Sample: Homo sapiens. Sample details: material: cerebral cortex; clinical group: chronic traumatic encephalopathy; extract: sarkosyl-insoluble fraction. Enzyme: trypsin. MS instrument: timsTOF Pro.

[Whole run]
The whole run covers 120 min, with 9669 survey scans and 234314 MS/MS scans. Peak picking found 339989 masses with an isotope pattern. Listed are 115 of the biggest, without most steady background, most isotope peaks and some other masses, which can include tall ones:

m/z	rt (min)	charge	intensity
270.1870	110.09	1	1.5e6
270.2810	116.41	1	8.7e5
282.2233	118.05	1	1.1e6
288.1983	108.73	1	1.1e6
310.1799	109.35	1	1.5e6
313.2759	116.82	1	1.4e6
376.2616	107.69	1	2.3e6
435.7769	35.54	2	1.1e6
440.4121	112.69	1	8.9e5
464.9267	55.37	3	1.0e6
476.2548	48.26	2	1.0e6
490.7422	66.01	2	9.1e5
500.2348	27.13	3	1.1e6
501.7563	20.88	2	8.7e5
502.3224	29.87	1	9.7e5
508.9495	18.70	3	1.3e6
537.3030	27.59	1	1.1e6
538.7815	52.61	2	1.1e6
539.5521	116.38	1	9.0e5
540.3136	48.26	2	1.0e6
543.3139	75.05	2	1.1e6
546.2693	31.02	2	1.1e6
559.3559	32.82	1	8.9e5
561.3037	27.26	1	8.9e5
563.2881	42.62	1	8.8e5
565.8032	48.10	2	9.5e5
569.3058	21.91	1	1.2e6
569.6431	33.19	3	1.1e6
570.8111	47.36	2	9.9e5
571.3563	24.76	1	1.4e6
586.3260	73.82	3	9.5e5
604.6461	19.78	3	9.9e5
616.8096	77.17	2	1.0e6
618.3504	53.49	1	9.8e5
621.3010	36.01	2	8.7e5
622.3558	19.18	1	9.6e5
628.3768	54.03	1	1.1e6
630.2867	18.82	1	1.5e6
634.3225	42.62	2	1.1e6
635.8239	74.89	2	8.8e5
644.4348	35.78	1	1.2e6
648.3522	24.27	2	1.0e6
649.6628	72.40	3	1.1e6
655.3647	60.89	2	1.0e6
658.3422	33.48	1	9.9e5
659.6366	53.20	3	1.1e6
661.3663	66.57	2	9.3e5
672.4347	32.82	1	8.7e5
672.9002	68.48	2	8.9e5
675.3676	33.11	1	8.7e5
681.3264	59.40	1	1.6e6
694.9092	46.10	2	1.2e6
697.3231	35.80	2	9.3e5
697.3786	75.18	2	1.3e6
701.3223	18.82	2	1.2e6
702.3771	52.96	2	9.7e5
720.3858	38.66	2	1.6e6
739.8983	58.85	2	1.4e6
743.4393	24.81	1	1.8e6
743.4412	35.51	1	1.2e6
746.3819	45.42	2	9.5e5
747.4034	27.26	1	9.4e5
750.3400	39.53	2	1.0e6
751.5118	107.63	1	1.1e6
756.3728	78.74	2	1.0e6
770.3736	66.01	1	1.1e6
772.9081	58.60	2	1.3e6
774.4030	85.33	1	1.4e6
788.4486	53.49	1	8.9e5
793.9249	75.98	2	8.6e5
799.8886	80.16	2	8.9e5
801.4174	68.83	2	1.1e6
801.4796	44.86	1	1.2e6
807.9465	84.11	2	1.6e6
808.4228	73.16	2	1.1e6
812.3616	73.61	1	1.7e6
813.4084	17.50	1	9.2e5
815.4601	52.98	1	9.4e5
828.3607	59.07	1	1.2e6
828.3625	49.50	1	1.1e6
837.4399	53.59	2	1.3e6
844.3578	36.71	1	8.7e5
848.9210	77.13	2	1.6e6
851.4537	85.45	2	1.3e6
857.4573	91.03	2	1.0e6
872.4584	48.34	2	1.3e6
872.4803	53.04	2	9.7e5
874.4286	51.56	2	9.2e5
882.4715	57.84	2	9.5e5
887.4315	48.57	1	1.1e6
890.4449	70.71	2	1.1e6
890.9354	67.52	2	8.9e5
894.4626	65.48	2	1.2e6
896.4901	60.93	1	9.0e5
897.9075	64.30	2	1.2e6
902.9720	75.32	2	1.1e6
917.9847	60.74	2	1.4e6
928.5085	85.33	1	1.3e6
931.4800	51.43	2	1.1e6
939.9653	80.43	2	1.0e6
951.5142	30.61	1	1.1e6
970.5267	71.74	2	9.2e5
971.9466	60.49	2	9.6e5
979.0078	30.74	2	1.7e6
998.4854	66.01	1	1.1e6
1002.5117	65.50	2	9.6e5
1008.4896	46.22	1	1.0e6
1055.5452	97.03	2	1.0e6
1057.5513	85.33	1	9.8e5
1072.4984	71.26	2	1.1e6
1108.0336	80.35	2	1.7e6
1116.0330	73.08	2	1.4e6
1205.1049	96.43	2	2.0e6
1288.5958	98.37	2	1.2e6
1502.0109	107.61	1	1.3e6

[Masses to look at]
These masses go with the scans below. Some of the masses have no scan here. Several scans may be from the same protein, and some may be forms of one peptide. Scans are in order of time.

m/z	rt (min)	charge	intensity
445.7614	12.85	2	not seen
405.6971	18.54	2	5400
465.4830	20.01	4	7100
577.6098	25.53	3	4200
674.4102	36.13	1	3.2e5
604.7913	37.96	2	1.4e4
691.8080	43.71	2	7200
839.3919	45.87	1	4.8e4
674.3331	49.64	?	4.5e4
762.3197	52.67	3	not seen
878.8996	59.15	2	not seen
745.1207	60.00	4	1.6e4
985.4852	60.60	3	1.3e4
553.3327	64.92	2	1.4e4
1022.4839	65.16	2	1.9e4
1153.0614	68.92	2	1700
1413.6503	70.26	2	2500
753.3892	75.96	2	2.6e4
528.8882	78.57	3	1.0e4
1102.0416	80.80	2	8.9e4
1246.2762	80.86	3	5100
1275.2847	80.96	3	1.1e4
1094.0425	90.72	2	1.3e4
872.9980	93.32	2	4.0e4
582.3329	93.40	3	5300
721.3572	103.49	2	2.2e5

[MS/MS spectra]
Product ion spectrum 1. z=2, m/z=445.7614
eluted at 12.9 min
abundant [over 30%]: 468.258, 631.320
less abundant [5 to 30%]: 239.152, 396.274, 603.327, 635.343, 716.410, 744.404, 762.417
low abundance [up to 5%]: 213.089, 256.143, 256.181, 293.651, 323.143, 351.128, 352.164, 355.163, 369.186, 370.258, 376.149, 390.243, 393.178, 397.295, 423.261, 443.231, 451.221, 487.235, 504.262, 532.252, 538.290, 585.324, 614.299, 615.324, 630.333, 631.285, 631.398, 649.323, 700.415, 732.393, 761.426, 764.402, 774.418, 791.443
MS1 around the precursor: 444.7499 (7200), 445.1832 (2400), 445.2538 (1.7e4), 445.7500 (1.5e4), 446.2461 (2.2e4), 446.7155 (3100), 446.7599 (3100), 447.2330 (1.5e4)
What each peak is:
y(3): 423.261
y(4): 538.290
y(5): 635.343
y(6): 791.443
b(2): 256.181
b(4): 468.258
b(5): 631.320
b(6): 744.404
y(6)-NH3: 774.418
b(2)-NH3: 239.152
b(5)-NH3: 614.299
a(5): 603.327
a(6): 716.410
int(PD): 213.089
int(RPD): 369.186
int(PDY): 376.149
int(RPDY): 532.252
Possible identities:
* VRPDYLK (prob. 0.99)

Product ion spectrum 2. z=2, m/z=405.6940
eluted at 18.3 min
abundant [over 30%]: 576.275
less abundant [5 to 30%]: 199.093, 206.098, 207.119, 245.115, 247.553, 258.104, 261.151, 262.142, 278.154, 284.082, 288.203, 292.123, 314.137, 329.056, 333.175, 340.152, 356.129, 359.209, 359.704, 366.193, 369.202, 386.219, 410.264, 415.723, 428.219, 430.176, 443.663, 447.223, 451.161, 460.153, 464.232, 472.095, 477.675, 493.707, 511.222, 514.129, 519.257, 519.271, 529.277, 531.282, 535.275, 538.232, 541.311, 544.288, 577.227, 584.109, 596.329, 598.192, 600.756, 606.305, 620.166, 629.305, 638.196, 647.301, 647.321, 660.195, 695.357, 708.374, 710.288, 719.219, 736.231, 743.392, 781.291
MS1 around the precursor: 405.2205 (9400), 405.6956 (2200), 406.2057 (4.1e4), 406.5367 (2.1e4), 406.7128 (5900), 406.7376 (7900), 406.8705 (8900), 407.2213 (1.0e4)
What each peak is:
y(2): 262.142
y(3): 333.175
y(4): 519.257
y(5): 576.275
y(6): 647.321
y(2)-NH3: 245.115
y(6)-H2O: 629.305
int(GWAD): 430.176
Possible identities:
* YAGWADK (prob. 0.98)

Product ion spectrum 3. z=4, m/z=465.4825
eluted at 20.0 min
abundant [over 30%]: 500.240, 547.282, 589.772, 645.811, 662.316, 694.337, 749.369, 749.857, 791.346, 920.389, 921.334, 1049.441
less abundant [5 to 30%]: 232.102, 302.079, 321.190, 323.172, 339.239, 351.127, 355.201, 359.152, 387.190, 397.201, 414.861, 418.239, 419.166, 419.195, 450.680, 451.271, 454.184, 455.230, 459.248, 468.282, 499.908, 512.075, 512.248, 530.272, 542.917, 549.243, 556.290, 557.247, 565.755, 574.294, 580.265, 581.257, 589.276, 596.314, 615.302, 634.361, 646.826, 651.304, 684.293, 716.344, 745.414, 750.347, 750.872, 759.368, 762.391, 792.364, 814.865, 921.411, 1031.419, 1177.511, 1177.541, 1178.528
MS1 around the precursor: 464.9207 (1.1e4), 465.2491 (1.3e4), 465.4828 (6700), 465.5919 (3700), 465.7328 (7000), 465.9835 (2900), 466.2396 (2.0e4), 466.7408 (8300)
What each peak is:
y(3): 418.239
y(4): 547.282
y(5): 662.316
y(6): 791.346
y(7): 920.389
y(8): 1049.441
y(9): 1177.541
y(9)++: 589.276
y(10)++: 645.811
y(11)++: 694.337
y(8)-H2O: 1031.419
y(9)-H2O++: 580.265
y(12)-H2O++: 749.369
y(12)-NH3++: 749.857
int(PLK): 339.239
int(KEE): 387.190
int(PLKE): 468.282
Possible identities:
* ITEQPLKEEEDEDRK (prob. 0.99)

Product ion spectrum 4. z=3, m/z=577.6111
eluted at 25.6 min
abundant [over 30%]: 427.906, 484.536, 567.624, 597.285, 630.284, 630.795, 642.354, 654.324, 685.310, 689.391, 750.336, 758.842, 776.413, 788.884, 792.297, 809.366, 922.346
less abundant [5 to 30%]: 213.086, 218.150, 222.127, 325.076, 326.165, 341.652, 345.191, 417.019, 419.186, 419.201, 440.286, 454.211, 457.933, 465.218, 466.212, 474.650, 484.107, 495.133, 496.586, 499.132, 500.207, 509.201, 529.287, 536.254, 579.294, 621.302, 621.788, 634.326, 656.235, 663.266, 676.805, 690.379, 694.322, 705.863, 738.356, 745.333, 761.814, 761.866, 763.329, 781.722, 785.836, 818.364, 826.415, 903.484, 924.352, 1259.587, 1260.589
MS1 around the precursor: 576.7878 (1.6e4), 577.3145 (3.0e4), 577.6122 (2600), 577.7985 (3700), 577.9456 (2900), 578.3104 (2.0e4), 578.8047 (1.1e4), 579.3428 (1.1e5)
Against scan 3, this peptide measures about 128.09 Da lighter. Shifted by that mass, divided by the ion's charge: that scan's y(4) to 419.186 (y(3) here), y(6) to 663.266 (y(5) here), y(7) to 792.297 (y(6) here), y(11)++ to 630.284 (y(10)++ here).
What each peak is:
y(3): 419.186
y(5): 663.266
y(6): 792.297
y(10): 1259.587
y(10)++: 630.284
y(11)++: 694.322
y(12)++: 758.842
y(13)++: 809.366
y(10)-NH3++: 621.788
y(11)-H2O++: 685.310
y(12)-NH3++: 750.336
b(3)-H2O: 326.165
y(10) 13C: 1260.589
Possible identities:
* ITEQPLKEEEDEDR (prob. 0.99)

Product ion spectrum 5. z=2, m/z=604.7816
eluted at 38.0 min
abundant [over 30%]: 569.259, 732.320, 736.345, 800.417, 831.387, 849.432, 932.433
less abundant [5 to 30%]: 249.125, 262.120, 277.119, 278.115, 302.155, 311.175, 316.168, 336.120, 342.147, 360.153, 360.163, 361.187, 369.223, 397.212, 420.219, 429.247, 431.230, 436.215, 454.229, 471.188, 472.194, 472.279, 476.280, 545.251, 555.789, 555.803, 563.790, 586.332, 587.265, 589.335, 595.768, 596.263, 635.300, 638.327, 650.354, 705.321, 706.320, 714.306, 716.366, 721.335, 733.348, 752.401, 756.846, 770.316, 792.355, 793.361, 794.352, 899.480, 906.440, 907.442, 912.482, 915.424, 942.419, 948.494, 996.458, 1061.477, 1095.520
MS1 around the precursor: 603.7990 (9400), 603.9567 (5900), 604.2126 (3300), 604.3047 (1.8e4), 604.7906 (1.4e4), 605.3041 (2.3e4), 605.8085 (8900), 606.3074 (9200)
What each peak is:
y(3): 397.212
y(4): 454.229
y(5): 569.259
y(6): 732.320
y(7): 831.387
y(8): 932.433
y(9): 1061.477
b(2): 277.119
y(4)-H2O: 436.215
y(6)-H2O: 714.306
b(3)-H2O: 360.153
a(2): 249.125
precursor-H2O++: 595.768
precursor-NH3++: 596.263
int(YDG): 336.120
Possible identities:
* FETVYDGYSK (prob. 0.99)

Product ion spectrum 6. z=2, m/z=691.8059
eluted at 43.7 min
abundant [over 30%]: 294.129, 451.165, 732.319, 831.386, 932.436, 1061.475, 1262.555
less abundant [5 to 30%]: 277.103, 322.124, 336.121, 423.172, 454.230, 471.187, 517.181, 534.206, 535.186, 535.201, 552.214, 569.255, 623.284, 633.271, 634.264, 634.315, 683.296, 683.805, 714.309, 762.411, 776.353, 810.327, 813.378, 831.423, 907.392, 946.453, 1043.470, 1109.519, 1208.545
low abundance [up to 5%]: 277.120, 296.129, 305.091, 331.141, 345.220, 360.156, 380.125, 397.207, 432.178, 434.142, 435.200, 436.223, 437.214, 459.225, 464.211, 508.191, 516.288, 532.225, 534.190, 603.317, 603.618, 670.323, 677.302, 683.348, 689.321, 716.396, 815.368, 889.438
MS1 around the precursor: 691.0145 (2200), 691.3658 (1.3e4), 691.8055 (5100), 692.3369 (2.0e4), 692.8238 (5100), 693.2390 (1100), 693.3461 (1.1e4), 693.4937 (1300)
Compared with scan 5, this peptide measures about 174.05 Da heavier. Shared peaks include scan 5's y(3), y(4), y(5), y(6), y(7), y(8) and y(9). Shifted by that mass: scan 5's b(2) to 451.165 (b(3) here).
What each peak is:
y(3): 397.207
y(4): 454.230
y(5): 569.255
y(6): 732.319
y(7): 831.386
y(8): 932.436
y(9): 1061.475
y(10): 1208.545
b(2): 322.124
b(3): 451.165
b(4): 552.214
y(4)-H2O: 436.223
y(6)-H2O: 714.309
y(7)-H2O: 813.378
y(9)-H2O: 1043.470
b(4)-H2O: 534.206
b(5)-H2O: 633.271
a(2): 294.129
a(3): 423.172
precursor-NH3++: 683.296
int(FE): 277.120
int(YDG): 336.121
Possible identities:
* C(pam)FETVYDGYSK (prob. 0.99)

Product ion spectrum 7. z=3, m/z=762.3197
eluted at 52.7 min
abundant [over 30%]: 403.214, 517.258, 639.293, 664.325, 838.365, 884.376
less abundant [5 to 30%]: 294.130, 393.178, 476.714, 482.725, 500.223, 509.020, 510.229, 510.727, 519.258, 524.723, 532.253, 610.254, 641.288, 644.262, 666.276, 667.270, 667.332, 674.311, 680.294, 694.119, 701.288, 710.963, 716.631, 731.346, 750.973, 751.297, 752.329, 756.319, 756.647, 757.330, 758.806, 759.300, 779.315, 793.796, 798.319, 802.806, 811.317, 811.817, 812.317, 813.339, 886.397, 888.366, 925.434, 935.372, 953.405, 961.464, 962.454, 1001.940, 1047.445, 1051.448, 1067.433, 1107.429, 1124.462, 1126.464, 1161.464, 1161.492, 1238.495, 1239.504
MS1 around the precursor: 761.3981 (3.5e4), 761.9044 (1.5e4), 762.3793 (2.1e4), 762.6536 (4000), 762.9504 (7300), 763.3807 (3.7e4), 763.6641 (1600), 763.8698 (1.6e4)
What each peak is:
y(3): 403.214
y(4): 517.258
y(5): 664.325
y(6): 838.365
y(7)++: 476.714
y(8): 1067.433
y(9): 1124.462
y(10): 1238.495
y(11)++: 701.288
b(5): 639.293
b(6): 813.339
b(7): 884.376
b(8): 1047.445
b(9): 1161.492
b(11)++: 667.270
b(13)++: 811.317
y(4)-NH3: 500.223
y(7)-NH3: 935.372
y(9)-NH3: 1107.429
b(13)-NH3++: 802.806
precursor-H2O+++: 756.319
precursor-NH3+++: 756.647
b(13)++ 13C: 811.817
b(13)++ 13C2: 812.317
Possible identities:
* LDC(pam)HVC(pam)AYNGDNC(pam)FNPMR (prob. 0.99)

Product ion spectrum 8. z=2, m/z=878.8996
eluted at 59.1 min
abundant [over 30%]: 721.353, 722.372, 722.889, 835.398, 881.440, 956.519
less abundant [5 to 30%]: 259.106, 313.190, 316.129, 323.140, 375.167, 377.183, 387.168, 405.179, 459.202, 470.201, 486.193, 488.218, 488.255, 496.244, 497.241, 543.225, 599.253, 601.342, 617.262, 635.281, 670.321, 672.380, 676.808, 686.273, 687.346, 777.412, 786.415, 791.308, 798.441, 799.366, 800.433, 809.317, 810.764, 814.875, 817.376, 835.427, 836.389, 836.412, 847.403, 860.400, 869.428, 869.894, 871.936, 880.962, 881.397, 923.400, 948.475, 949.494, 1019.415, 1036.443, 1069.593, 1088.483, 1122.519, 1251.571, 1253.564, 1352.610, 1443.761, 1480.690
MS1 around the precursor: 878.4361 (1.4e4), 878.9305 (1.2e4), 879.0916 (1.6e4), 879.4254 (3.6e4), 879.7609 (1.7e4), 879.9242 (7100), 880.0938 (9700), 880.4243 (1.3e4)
What each peak is:
y(4): 496.244
y(6): 721.353
y(7): 835.398
y(8): 948.475
y(9): 1122.519
y(10): 1251.571
y(11): 1352.610
y(11)++: 676.808
y(13): 1480.690
b(4): 405.179
b(7): 809.317
b(9): 1036.443
y(7)-H2O: 817.376
b(2)-H2O: 259.106
b(3)-H2O: 316.129
b(4)-H2O: 387.168
b(5)-H2O: 488.218
b(6)-H2O: 617.262
b(7)-H2O: 791.308
b(9)-NH3: 1019.415
a(4): 377.183
precursor-H2O++: 869.894
Possible identities:
* EFGATEC(pam)INPQDFSK (prob. 0.99)

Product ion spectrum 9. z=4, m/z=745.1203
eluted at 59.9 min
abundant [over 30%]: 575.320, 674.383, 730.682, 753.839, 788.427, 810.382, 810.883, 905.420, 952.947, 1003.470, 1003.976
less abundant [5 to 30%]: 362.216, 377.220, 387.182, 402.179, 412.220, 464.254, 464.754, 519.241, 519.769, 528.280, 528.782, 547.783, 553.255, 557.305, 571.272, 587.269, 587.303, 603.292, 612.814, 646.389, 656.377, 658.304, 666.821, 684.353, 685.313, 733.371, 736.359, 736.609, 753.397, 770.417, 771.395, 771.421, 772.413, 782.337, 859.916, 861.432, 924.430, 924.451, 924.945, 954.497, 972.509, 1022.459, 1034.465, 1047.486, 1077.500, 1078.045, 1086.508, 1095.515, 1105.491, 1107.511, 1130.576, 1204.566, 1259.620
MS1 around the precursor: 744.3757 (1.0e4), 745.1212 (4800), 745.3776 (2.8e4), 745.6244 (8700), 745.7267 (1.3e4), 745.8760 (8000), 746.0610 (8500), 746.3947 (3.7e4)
What each peak is:
y(6): 733.371
y(8): 905.420
y(9): 1034.465
y(10): 1105.491
y(10)++: 553.255
y(11): 1204.566
y(12)++: 666.821
y(13)++: 753.839
y(14)++: 810.382
y(15)++: 859.916
y(16)++: 924.430
y(17)++: 952.947
y(18)++: 1003.470
y(20)++: 1095.515
y(20)+++: 730.682
b(3): 377.220
b(5): 575.320
b(6): 674.383
b(7): 788.427
b(9): 972.509
b(11): 1130.576
b(12): 1259.620
y(5)-H2O: 587.269
y(12)-NH3++: 658.304
y(20)-H2O++: 1086.508
b(5)-H2O: 557.305
b(6)-H2O: 656.377
b(7)-H2O: 770.417
b(7)-NH3: 771.395
b(9)-H2O: 954.497
b(10)-H2O++: 528.280
a(6): 646.389
int(C(pam)QV): 402.179
int(PTVN): 412.220
int(PSTGEV): 571.272
y(14)++ 13C: 810.883
y(18)++ 13C: 1003.976
Possible identities:
* KTFPTVNPSTGEVIC(pam)QVAEGDKEDVDK (prob. 0.99)

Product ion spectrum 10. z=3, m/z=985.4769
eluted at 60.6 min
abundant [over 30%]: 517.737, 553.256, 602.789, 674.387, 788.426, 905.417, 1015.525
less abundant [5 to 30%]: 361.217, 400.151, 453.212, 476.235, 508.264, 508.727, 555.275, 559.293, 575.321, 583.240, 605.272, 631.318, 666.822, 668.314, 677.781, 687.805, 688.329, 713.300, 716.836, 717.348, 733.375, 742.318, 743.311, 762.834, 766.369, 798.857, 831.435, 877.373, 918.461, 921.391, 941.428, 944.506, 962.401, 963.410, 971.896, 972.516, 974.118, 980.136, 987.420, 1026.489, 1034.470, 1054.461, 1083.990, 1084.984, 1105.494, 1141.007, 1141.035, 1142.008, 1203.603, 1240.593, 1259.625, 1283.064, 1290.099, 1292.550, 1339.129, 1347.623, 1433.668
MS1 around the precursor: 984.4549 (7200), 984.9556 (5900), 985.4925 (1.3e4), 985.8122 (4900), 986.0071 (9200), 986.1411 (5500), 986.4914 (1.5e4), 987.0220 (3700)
Against scan 9, this peptide measures about 23.04 Da lighter. The peaks in common include that scan's b(9), b(12), y(6), y(8), y(9), y(10), y(10)++ and y(12)++. Moved by the same mass, divided by the ion's charge: scan 9's y(13)++ to 742.318, y(14)++ to 798.857, y(17)++ to 941.428, y(20)++ to 1083.990.
What each peak is:
y(4): 476.235
y(5): 605.272
y(6): 733.375
y(8): 905.417
y(8)++: 453.212
y(9): 1034.470
y(9)++: 517.737
y(10): 1105.494
y(10)++: 553.256
y(11)++: 602.789
y(12)++: 666.822
y(13)++: 742.318
y(14)++: 798.857
y(17)++: 941.428
y(20)++: 1083.990
y(21)++: 1141.007
b(5): 575.321
b(6): 674.387
b(7): 788.426
b(9): 972.516
b(12): 1259.625
y(9)-H2O++: 508.727
Possible identities:
* KTFPTVNPSTGEVIC(triox)QVAEGDKEDVDK (prob. 0.85)
* none of these (prob. 0.15)

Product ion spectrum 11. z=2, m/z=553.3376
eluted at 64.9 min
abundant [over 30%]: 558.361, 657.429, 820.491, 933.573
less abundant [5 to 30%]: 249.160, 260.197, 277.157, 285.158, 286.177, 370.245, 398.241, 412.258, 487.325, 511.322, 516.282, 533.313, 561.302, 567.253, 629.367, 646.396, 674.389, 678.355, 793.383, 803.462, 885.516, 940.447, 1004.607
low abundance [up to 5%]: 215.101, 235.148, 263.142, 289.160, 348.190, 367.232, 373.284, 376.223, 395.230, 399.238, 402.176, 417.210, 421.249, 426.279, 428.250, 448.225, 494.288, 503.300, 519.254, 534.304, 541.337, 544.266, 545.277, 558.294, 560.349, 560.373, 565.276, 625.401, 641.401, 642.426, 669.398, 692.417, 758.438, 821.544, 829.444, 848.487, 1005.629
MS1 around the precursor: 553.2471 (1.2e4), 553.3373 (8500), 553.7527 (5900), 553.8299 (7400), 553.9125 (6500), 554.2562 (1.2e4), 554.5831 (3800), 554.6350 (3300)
What each peak is:
y(2): 260.197
y(3): 373.284
y(4): 487.325
y(5): 558.361
y(6): 657.429
y(7): 820.491
y(8): 933.573
y(9): 1004.607
b(3): 286.177
y(5)-NH3: 541.337
y(7)-NH3: 803.462
y(9)-NH3++: 494.288
b(8)-NH3: 829.444
int(LY-CO): 249.160
int(LY): 277.157
int(VAN): 285.158
int(ALY): 348.190
int(LYV): 376.223
int(VANL): 398.241
int(ANLI): 412.258
Possible identities:
* TALYVANLIK (prob. 0.99)

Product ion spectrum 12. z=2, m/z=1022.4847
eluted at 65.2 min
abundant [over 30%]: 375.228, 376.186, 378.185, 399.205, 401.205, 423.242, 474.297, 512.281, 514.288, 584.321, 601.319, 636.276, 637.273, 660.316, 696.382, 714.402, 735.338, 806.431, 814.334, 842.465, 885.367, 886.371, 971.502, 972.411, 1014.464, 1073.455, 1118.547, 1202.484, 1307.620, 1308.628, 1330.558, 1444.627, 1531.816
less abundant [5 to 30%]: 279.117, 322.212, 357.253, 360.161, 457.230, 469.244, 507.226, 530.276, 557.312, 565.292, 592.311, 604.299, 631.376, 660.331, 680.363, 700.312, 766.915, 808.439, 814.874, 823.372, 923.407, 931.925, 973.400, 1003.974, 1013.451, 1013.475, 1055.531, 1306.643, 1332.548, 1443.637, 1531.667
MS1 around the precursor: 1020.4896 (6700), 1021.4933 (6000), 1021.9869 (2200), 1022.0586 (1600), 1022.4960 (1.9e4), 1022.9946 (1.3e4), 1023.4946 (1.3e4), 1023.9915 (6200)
What each peak is:
y(3): 423.242
y(6): 814.334
y(7): 885.367
y(8): 972.411
y(9): 1073.455
y(10): 1202.484
y(11): 1330.558
y(12): 1443.637
b(4): 401.205
b(5): 514.288
b(6): 601.319
b(7): 714.402
b(8): 842.465
b(9): 971.502
b(7)-H2O: 696.382
b(10)-NH3: 1055.531
precursor-H2O++: 1013.475
y(7) 13C: 886.371
Possible identities:
* AITDLSLQETSADEM(ox)TFR (prob. 0.99)
Likely interfering peptide: MFVEEVSTGQEC(pam)GVVLDK, charge 2, m/z 1020.99; its peaks: b(2) 279.117, b(3) 378.185, b(4) 507.226, b(6) 735.338, y(10) 1118.547

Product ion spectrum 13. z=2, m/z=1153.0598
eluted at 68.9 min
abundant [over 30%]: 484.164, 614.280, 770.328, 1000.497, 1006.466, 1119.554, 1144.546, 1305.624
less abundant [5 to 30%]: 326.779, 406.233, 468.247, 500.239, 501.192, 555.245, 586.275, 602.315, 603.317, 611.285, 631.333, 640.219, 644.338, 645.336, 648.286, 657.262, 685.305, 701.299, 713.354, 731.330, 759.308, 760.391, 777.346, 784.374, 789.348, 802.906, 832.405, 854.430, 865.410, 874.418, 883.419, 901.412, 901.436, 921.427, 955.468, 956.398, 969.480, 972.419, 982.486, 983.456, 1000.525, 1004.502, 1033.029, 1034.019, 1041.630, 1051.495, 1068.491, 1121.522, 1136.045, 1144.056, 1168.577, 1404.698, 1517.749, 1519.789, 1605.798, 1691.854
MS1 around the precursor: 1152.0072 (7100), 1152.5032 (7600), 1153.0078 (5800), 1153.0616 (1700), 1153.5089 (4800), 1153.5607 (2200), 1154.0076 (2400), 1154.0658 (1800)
What each peak is:
y(4): 406.233
y(6): 644.338
y(8): 832.405
y(9): 1006.466
y(10): 1119.554
y(11): 1305.624
y(12): 1404.698
y(13): 1517.749
y(14)++: 802.906
y(15): 1691.854
b(4): 501.192
b(5): 614.280
b(6): 701.299
b(8): 901.436
b(9): 1000.497
y(7)-H2O: 713.354
b(4)-NH3: 484.164
b(7)-H2O: 770.328
b(8)-H2O: 883.419
b(9)-H2O: 982.486
b(9)-NH3: 983.456
b(10)-H2O: 1168.577
precursor-H2O++: 1144.056
precursor-NH3++: 1144.546
int(QEEL): 500.239
Possible identities:
* NQEELSSLVWIC(pam)TSTHSATK (prob. 0.99)

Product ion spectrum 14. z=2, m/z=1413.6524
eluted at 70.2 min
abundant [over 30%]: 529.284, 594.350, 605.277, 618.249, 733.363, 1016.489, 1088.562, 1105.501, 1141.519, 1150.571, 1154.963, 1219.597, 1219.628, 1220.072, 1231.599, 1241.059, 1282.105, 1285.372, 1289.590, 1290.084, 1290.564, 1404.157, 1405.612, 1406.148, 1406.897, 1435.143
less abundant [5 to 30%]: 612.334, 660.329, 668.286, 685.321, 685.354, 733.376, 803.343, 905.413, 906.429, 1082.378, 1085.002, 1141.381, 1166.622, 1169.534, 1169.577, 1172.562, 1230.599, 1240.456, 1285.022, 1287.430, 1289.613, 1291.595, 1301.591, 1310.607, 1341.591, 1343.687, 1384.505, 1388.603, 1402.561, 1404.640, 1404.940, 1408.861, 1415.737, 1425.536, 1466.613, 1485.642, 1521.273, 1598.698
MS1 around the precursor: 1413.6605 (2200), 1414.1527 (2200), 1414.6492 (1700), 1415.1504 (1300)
What each peak is:
y(5): 605.277
y(6): 733.376
y(8): 905.413
y(10): 1105.501
y(23)++: 1241.059
y(24)++: 1289.590
b(6): 660.329
b(12): 1230.599
b(13): 1343.687
y(13)-NH3: 1466.613
precursor-H2O++: 1404.640
y(24)++ 13C: 1290.084
Possible identities:
* TFPTVNPSTGEVIC(triox)QVAEGDKEDVDK (prob. 0.40)
* none of these (prob. 0.60)

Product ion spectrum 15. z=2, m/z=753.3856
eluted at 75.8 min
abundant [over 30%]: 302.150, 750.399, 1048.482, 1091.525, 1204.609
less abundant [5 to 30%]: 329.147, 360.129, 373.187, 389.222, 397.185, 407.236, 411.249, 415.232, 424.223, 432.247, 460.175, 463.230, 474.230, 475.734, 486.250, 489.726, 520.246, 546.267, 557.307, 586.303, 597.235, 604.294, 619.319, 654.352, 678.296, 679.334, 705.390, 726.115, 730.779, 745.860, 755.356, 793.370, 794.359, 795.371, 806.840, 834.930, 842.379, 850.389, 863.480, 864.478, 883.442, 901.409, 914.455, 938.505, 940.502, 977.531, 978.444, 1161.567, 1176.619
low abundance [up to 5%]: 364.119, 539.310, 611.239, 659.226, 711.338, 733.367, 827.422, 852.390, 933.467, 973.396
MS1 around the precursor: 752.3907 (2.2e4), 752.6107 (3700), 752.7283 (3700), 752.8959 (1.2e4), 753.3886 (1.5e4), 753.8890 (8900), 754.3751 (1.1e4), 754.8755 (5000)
What each peak is:
y(2): 302.150
y(3): 415.232
b(4): 463.230
b(5): 520.246
b(6): 619.319
b(7): 793.370
b(7)++: 397.185
b(8): 850.389
b(9): 978.444
b(9)++: 489.726
b(10): 1091.525
b(10)++: 546.267
b(11): 1204.609
a(11): 1176.619
Possible identities:
* HEPVGVC(pam)GQIIPW (prob. 0.99)

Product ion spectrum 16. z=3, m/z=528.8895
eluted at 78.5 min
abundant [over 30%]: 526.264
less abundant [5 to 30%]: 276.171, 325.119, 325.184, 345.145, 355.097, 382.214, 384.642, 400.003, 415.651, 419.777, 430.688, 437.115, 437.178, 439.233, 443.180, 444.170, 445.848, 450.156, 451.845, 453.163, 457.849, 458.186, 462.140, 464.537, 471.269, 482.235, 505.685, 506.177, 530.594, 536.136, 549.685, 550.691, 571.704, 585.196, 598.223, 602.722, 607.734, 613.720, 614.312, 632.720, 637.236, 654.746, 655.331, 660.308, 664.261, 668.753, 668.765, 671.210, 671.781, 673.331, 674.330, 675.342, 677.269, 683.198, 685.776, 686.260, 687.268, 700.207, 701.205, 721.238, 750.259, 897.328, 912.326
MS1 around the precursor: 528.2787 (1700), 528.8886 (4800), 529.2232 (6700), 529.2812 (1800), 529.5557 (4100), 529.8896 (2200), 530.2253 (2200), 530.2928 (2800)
What each peak is:
y(2): 276.171
y(3): 439.233
y(4): 526.264
y(5): 673.331
y(10)++: 637.236
y(11)++: 685.776
b(8): 912.326
y(5)-H2O: 655.331
Possible identities:
* TIPIDGDFFSYTR and an iron(III) ion in place of three protons (+52.911 Da), position not fixed by the fragments (prob. 0.90)

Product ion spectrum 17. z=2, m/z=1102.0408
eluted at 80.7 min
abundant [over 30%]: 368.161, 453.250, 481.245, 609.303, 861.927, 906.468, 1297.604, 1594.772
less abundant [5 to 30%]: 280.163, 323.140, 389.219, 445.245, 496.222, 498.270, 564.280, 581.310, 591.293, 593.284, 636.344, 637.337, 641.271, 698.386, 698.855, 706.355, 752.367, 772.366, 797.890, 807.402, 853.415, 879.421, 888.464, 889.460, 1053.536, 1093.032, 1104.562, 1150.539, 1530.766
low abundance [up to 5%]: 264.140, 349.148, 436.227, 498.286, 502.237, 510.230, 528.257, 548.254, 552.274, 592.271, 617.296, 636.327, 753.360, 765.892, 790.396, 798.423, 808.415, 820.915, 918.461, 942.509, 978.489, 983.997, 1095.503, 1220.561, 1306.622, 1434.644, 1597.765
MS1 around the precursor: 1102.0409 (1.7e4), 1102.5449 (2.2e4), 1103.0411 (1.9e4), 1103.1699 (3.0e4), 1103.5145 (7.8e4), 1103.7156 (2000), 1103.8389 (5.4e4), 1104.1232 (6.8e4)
What each peak is:
y(6): 636.344
y(8): 879.421
y(9): 978.489
y(11): 1150.539
y(12): 1297.604
y(15): 1594.772
y(15)++: 797.890
y(16)++: 861.927
y(17)++: 918.461
b(3): 368.161
b(4): 481.245
b(5): 609.303
b(6): 706.355
b(7): 807.402
b(8): 906.468
b(9): 1053.536
y(15)-CH4SO: 1530.766
y(15)-CH4SO++: 765.892
y(16)-NH3++: 853.415
b(5)-H2O: 591.293
b(5)-NH3: 592.271
b(8)-H2O: 888.464
a(4): 453.250
a(5): 581.310
precursor-H2O++: 1093.032
int(FIQ): 389.219
int(PTVF): 445.245
int(PTVFGD): 617.296
Possible identities:
* GYFIQPTVFGDVQDGM(ox)TIAK (prob. 0.99)

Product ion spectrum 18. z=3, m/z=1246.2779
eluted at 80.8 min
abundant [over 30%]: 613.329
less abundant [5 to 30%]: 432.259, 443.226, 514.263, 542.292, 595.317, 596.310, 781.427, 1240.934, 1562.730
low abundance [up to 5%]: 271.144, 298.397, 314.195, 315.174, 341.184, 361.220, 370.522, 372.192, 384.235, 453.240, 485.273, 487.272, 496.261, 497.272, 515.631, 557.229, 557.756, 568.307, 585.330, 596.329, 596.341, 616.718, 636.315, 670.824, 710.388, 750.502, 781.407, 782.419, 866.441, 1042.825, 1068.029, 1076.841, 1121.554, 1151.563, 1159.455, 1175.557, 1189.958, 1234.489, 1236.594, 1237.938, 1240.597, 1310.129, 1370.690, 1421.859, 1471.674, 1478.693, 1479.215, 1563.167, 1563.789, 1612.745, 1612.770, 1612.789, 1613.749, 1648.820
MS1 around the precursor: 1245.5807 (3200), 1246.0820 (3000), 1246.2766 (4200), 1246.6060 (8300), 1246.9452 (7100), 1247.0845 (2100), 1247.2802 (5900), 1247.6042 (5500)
What each peak is:
y(3): 361.220
y(4): 432.259
y(11)++: 670.824
y(24)++: 1478.693
y(26)++: 1562.730
b(5): 443.226
b(6): 514.263
b(7): 613.329
b(8): 710.388
b(9): 781.427
y(20)-NH3++: 1236.594
b(6)-H2O: 496.261
b(7)-H2O: 595.317
b(7)-NH3: 596.310
precursor-NH3+++: 1240.597
int(AATQ): 372.192
int(PAPNQQ): 636.315
precursor-NH3+++ 13C: 1240.934
Possible identities:
* AAATQAVPAPNQQPEVFC(pam)NQIFINNEWHDAVSR (prob. 0.90)

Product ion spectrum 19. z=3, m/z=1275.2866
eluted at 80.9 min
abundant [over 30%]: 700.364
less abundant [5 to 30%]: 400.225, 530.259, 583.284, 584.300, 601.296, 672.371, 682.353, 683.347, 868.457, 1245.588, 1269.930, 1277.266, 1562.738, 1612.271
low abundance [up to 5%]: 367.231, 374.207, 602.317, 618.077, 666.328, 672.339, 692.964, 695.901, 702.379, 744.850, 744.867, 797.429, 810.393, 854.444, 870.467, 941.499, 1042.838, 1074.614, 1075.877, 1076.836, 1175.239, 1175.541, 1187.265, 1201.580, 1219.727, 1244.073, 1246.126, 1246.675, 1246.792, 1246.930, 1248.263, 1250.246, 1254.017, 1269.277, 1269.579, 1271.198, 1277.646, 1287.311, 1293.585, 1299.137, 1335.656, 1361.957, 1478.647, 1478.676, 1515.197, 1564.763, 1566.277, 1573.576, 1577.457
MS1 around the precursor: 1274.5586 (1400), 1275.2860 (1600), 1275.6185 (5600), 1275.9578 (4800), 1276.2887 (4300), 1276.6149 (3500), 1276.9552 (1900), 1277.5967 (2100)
Relative to scan 18, this peptide measures about 87.03 Da heavier. Recurring here: scan 18's y(24)++ and y(26)++. Moved by the same mass: that scan's b(5) to 530.259 (b(6) here), b(6) to 601.296 (b(7) here), b(7) to 700.364 (b(8) here), b(8) to 797.429 (b(9) here), b(9) to 868.457 (b(10) here).
What each peak is:
y(24)++: 1478.676
y(26)++: 1562.738
y(27)++: 1612.271
b(6): 530.259
b(7): 601.296
b(8): 700.364
b(9): 797.429
b(10): 868.457
b(14): 1335.656
y(6)-H2O: 666.328
b(7)-H2O: 583.284
b(8)-H2O: 682.353
b(8)-NH3: 683.347
a(8): 672.371
precursor-H2O+++: 1269.277
Possible identities:
* SAAATQAVPAPNQQPEVFC(pam)NQIFINNEWHDAVSR (prob. 0.60)
* none of these (prob. 0.40)

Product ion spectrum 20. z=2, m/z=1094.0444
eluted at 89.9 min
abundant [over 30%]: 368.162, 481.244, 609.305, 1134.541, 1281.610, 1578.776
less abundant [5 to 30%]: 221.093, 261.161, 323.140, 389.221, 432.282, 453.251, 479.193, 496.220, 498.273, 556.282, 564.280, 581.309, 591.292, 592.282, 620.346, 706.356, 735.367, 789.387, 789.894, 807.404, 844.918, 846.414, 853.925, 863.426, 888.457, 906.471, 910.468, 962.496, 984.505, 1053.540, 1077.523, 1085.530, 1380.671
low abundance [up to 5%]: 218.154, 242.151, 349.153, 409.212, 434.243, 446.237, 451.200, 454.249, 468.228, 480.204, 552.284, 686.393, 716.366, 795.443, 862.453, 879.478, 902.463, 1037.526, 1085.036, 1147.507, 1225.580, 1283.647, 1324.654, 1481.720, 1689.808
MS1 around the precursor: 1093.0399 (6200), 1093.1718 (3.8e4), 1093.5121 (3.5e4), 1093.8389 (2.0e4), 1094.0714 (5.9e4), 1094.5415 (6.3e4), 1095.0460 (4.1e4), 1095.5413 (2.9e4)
Against scan 17, this peptide measures about 15.99 Da lighter. Shared peaks include that scan's b(3), b(4), b(5), b(6), b(7), b(8) and b(9). Shifted by that mass: that scan's y(6) to 620.346, y(8) to 863.426, y(9) to 962.496, y(11) to 1134.541, y(12) to 1281.610.
What each peak is:
y(2): 218.154
y(4): 432.282
y(6): 620.346
y(7): 735.367
y(8): 863.426
y(9): 962.496
y(10): 1077.523
y(11): 1134.541
y(12): 1281.610
y(13): 1380.671
y(14): 1481.720
y(15): 1578.776
y(15)++: 789.894
y(16)++: 853.925
y(17)++: 910.468
b(2): 221.093
b(3): 368.162
b(4): 481.244
b(5): 609.305
b(6): 706.356
b(7): 807.404
b(8): 906.471
b(9): 1053.540
b(11): 1225.580
b(12): 1324.654
y(8)-NH3: 846.414
y(16)-NH3: 1689.808
y(16)-H2O++: 844.918
b(5)-H2O: 591.292
b(5)-NH3: 592.282
b(7)-H2O: 789.387
b(8)-H2O: 888.457
a(4): 453.251
a(5): 581.309
precursor-H2O++: 1085.036
precursor-NH3++: 1085.530
int(IQ): 242.151
int(FI): 261.161
int(FIQ): 389.221
int(YFIQ): 552.284
Possible identities:
* GYFIQPTVFGDVQDGMTIAK (prob. 0.99)

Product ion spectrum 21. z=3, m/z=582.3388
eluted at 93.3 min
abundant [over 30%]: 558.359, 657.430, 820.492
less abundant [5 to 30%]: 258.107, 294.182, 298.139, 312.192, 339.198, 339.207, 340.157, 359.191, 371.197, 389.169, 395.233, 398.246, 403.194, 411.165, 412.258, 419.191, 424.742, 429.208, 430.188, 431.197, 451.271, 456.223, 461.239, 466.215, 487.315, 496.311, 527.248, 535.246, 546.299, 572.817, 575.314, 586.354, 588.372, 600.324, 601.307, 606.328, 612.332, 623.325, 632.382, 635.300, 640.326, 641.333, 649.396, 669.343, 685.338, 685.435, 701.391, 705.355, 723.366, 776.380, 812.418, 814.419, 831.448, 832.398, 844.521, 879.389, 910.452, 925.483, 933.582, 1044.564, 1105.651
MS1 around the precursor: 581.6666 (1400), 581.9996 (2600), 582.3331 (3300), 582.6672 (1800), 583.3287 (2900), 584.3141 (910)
Relative to scan 11, the neutral mass is about 639.33 Da heavier. Recurring here: that scan's y(4), y(5), y(6), y(7) and y(8).
What each peak is:
y(4): 487.315
y(5): 558.359
y(6): 657.430
y(7): 820.492
y(8): 933.582
y(10): 1105.651
b(4): 430.188
b(5): 527.248
b(6): 640.326
b(8): 812.418
b(9): 925.483
y(12)-H2O++: 649.396
b(7)-H2O: 723.366
a(6): 612.332
int(EQ): 258.107
int(TPL-H2O): 294.182
int(TPL): 312.192
int(PLTAL): 496.311
Possible identities:
* AEQTPLTALYVANLIK (prob. 0.99)

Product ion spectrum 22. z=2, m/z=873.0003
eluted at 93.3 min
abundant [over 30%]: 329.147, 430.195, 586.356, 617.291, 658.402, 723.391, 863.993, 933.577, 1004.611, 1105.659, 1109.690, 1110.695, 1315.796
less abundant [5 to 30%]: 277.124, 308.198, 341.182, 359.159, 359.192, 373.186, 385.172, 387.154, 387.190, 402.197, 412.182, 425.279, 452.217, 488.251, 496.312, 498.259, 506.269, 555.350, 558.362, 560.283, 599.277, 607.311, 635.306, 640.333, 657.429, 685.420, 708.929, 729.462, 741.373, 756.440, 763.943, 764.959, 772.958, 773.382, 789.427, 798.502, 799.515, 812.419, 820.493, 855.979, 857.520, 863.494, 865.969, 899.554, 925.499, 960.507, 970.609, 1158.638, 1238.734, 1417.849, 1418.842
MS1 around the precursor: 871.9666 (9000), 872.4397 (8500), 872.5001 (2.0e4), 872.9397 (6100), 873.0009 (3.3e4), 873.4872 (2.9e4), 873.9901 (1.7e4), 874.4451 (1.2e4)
The same neutral mass as scan 21, at another charge and at about the same time. Shared peaks include scan 21's b(6), b(8), b(9), y(5), y(6), y(7), y(8) and y(10).
What each peak is:
y(5): 558.362
y(6): 657.429
y(7): 820.493
y(8): 933.577
y(9): 1004.611
y(10): 1105.659
y(12): 1315.796
y(12)++: 658.402
y(13)++: 708.929
y(14)++: 772.958
b(3): 329.147
b(4): 430.195
b(6): 640.333
b(7): 741.373
b(8): 812.419
b(9): 925.499
y(14)-H2O++: 763.943
b(4)-H2O: 412.182
a(4): 402.197
precursor-H2O++: 863.993
int(EQT): 359.159
int(PLTAL): 496.312
Possible identities:
* AEQTPLTALYVANLIK (prob. 0.99)

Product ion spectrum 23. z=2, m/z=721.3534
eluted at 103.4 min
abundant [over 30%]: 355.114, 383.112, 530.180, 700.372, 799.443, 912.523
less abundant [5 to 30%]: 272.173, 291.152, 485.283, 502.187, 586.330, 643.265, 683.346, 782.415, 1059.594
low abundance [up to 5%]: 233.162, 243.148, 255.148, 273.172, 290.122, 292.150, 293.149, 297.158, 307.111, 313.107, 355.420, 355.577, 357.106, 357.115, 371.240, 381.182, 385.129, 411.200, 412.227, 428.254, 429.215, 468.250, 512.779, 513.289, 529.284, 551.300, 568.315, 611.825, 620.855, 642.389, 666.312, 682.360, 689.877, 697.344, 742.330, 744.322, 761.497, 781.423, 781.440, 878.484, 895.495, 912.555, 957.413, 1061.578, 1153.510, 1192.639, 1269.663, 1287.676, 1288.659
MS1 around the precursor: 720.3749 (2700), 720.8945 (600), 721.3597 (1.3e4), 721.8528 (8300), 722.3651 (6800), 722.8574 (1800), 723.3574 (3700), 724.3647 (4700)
What each peak is: -
Possible identities: not identified

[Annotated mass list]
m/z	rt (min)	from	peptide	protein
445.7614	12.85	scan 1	VRPDYLK	SOD2
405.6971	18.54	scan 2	YAGWADK	ALDH2 (or a close relative)
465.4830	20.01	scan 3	ITEQPLKEEEDEDRK	ERMN
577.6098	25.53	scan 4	ITEQPLKEEEDEDR	ERMN
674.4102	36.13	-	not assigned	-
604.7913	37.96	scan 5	FETVYDGYSK	LYNX1
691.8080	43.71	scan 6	C(pam)FETVYDGYSK	LYNX1
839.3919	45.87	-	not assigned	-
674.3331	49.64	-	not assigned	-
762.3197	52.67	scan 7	LDC(pam)HVC(pam)AYNGDNC(pam)FNPMR	LYNX1
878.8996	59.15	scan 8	EFGATEC(pam)INPQDFSK	ADH5
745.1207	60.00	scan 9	KTFPTVNPSTGEVIC(pam)QVAEGDKEDVDK	ALDH2
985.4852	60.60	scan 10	KTFPTVNPSTGEVIC(triox)QVAEGDKEDVDK	ALDH2
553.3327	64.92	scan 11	TALYVANLIK	ALDH2
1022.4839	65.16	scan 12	AITDLSLQETSADEM(ox)TFR	ERMN
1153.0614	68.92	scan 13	NQEELSSLVWIC(pam)TSTHSATK	SPAG9
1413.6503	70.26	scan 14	TFPTVNPSTGEVIC(triox)QVAEGDKEDVDK (only a guess)	ALDH2, if the peptide is right
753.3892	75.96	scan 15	HEPVGVC(pam)GQIIPW	ALDH2 (or a close relative)
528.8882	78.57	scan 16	TIPIDGDFFSYTR with an iron(III) ion in place of three protons (+52.911 Da); the site is not settled	ALDH2
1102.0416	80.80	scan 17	GYFIQPTVFGDVQDGM(ox)TIAK	ALDH2
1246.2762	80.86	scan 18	AAATQAVPAPNQQPEVFC(pam)NQIFINNEWHDAVSR	ALDH2
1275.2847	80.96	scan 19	SAAATQAVPAPNQQPEVFC(pam)NQIFINNEWHDAVSR (uncertain)	ALDH2, if the peptide is right
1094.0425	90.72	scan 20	GYFIQPTVFGDVQDGMTIAK	ALDH2
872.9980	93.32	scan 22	AEQTPLTALYVANLIK	ALDH2
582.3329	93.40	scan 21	AEQTPLTALYVANLIK	ALDH2
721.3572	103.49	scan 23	not assigned	-

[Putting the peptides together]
- Scans 2, 9, 10, 11, 15, 16, 17, 18, 20, 21 and 22: 8 peptides of Aldehyde dehydrogenase, mitochondrial (ALDH2, P05091). These scans cover residues 19-78, 149-155, 160-185, 211-226 and 395-414 of its 517 residues. 2 of the peptides could also come from a close relative. Scans 14 and 19 may belong here too.
- Scans 3, 4 and 12: 3 peptides of Ermin (ERMN, Q8TAM6). These scans cover residues 93-110 and 134-148 of its 284 residues.
- Scans 5, 6 and 7: 3 peptides of Ly-6/neurotoxin-like protein 1 (LYNX1, P0DP58). These scans cover residues 21-38 and 68-78 of its 116 residues.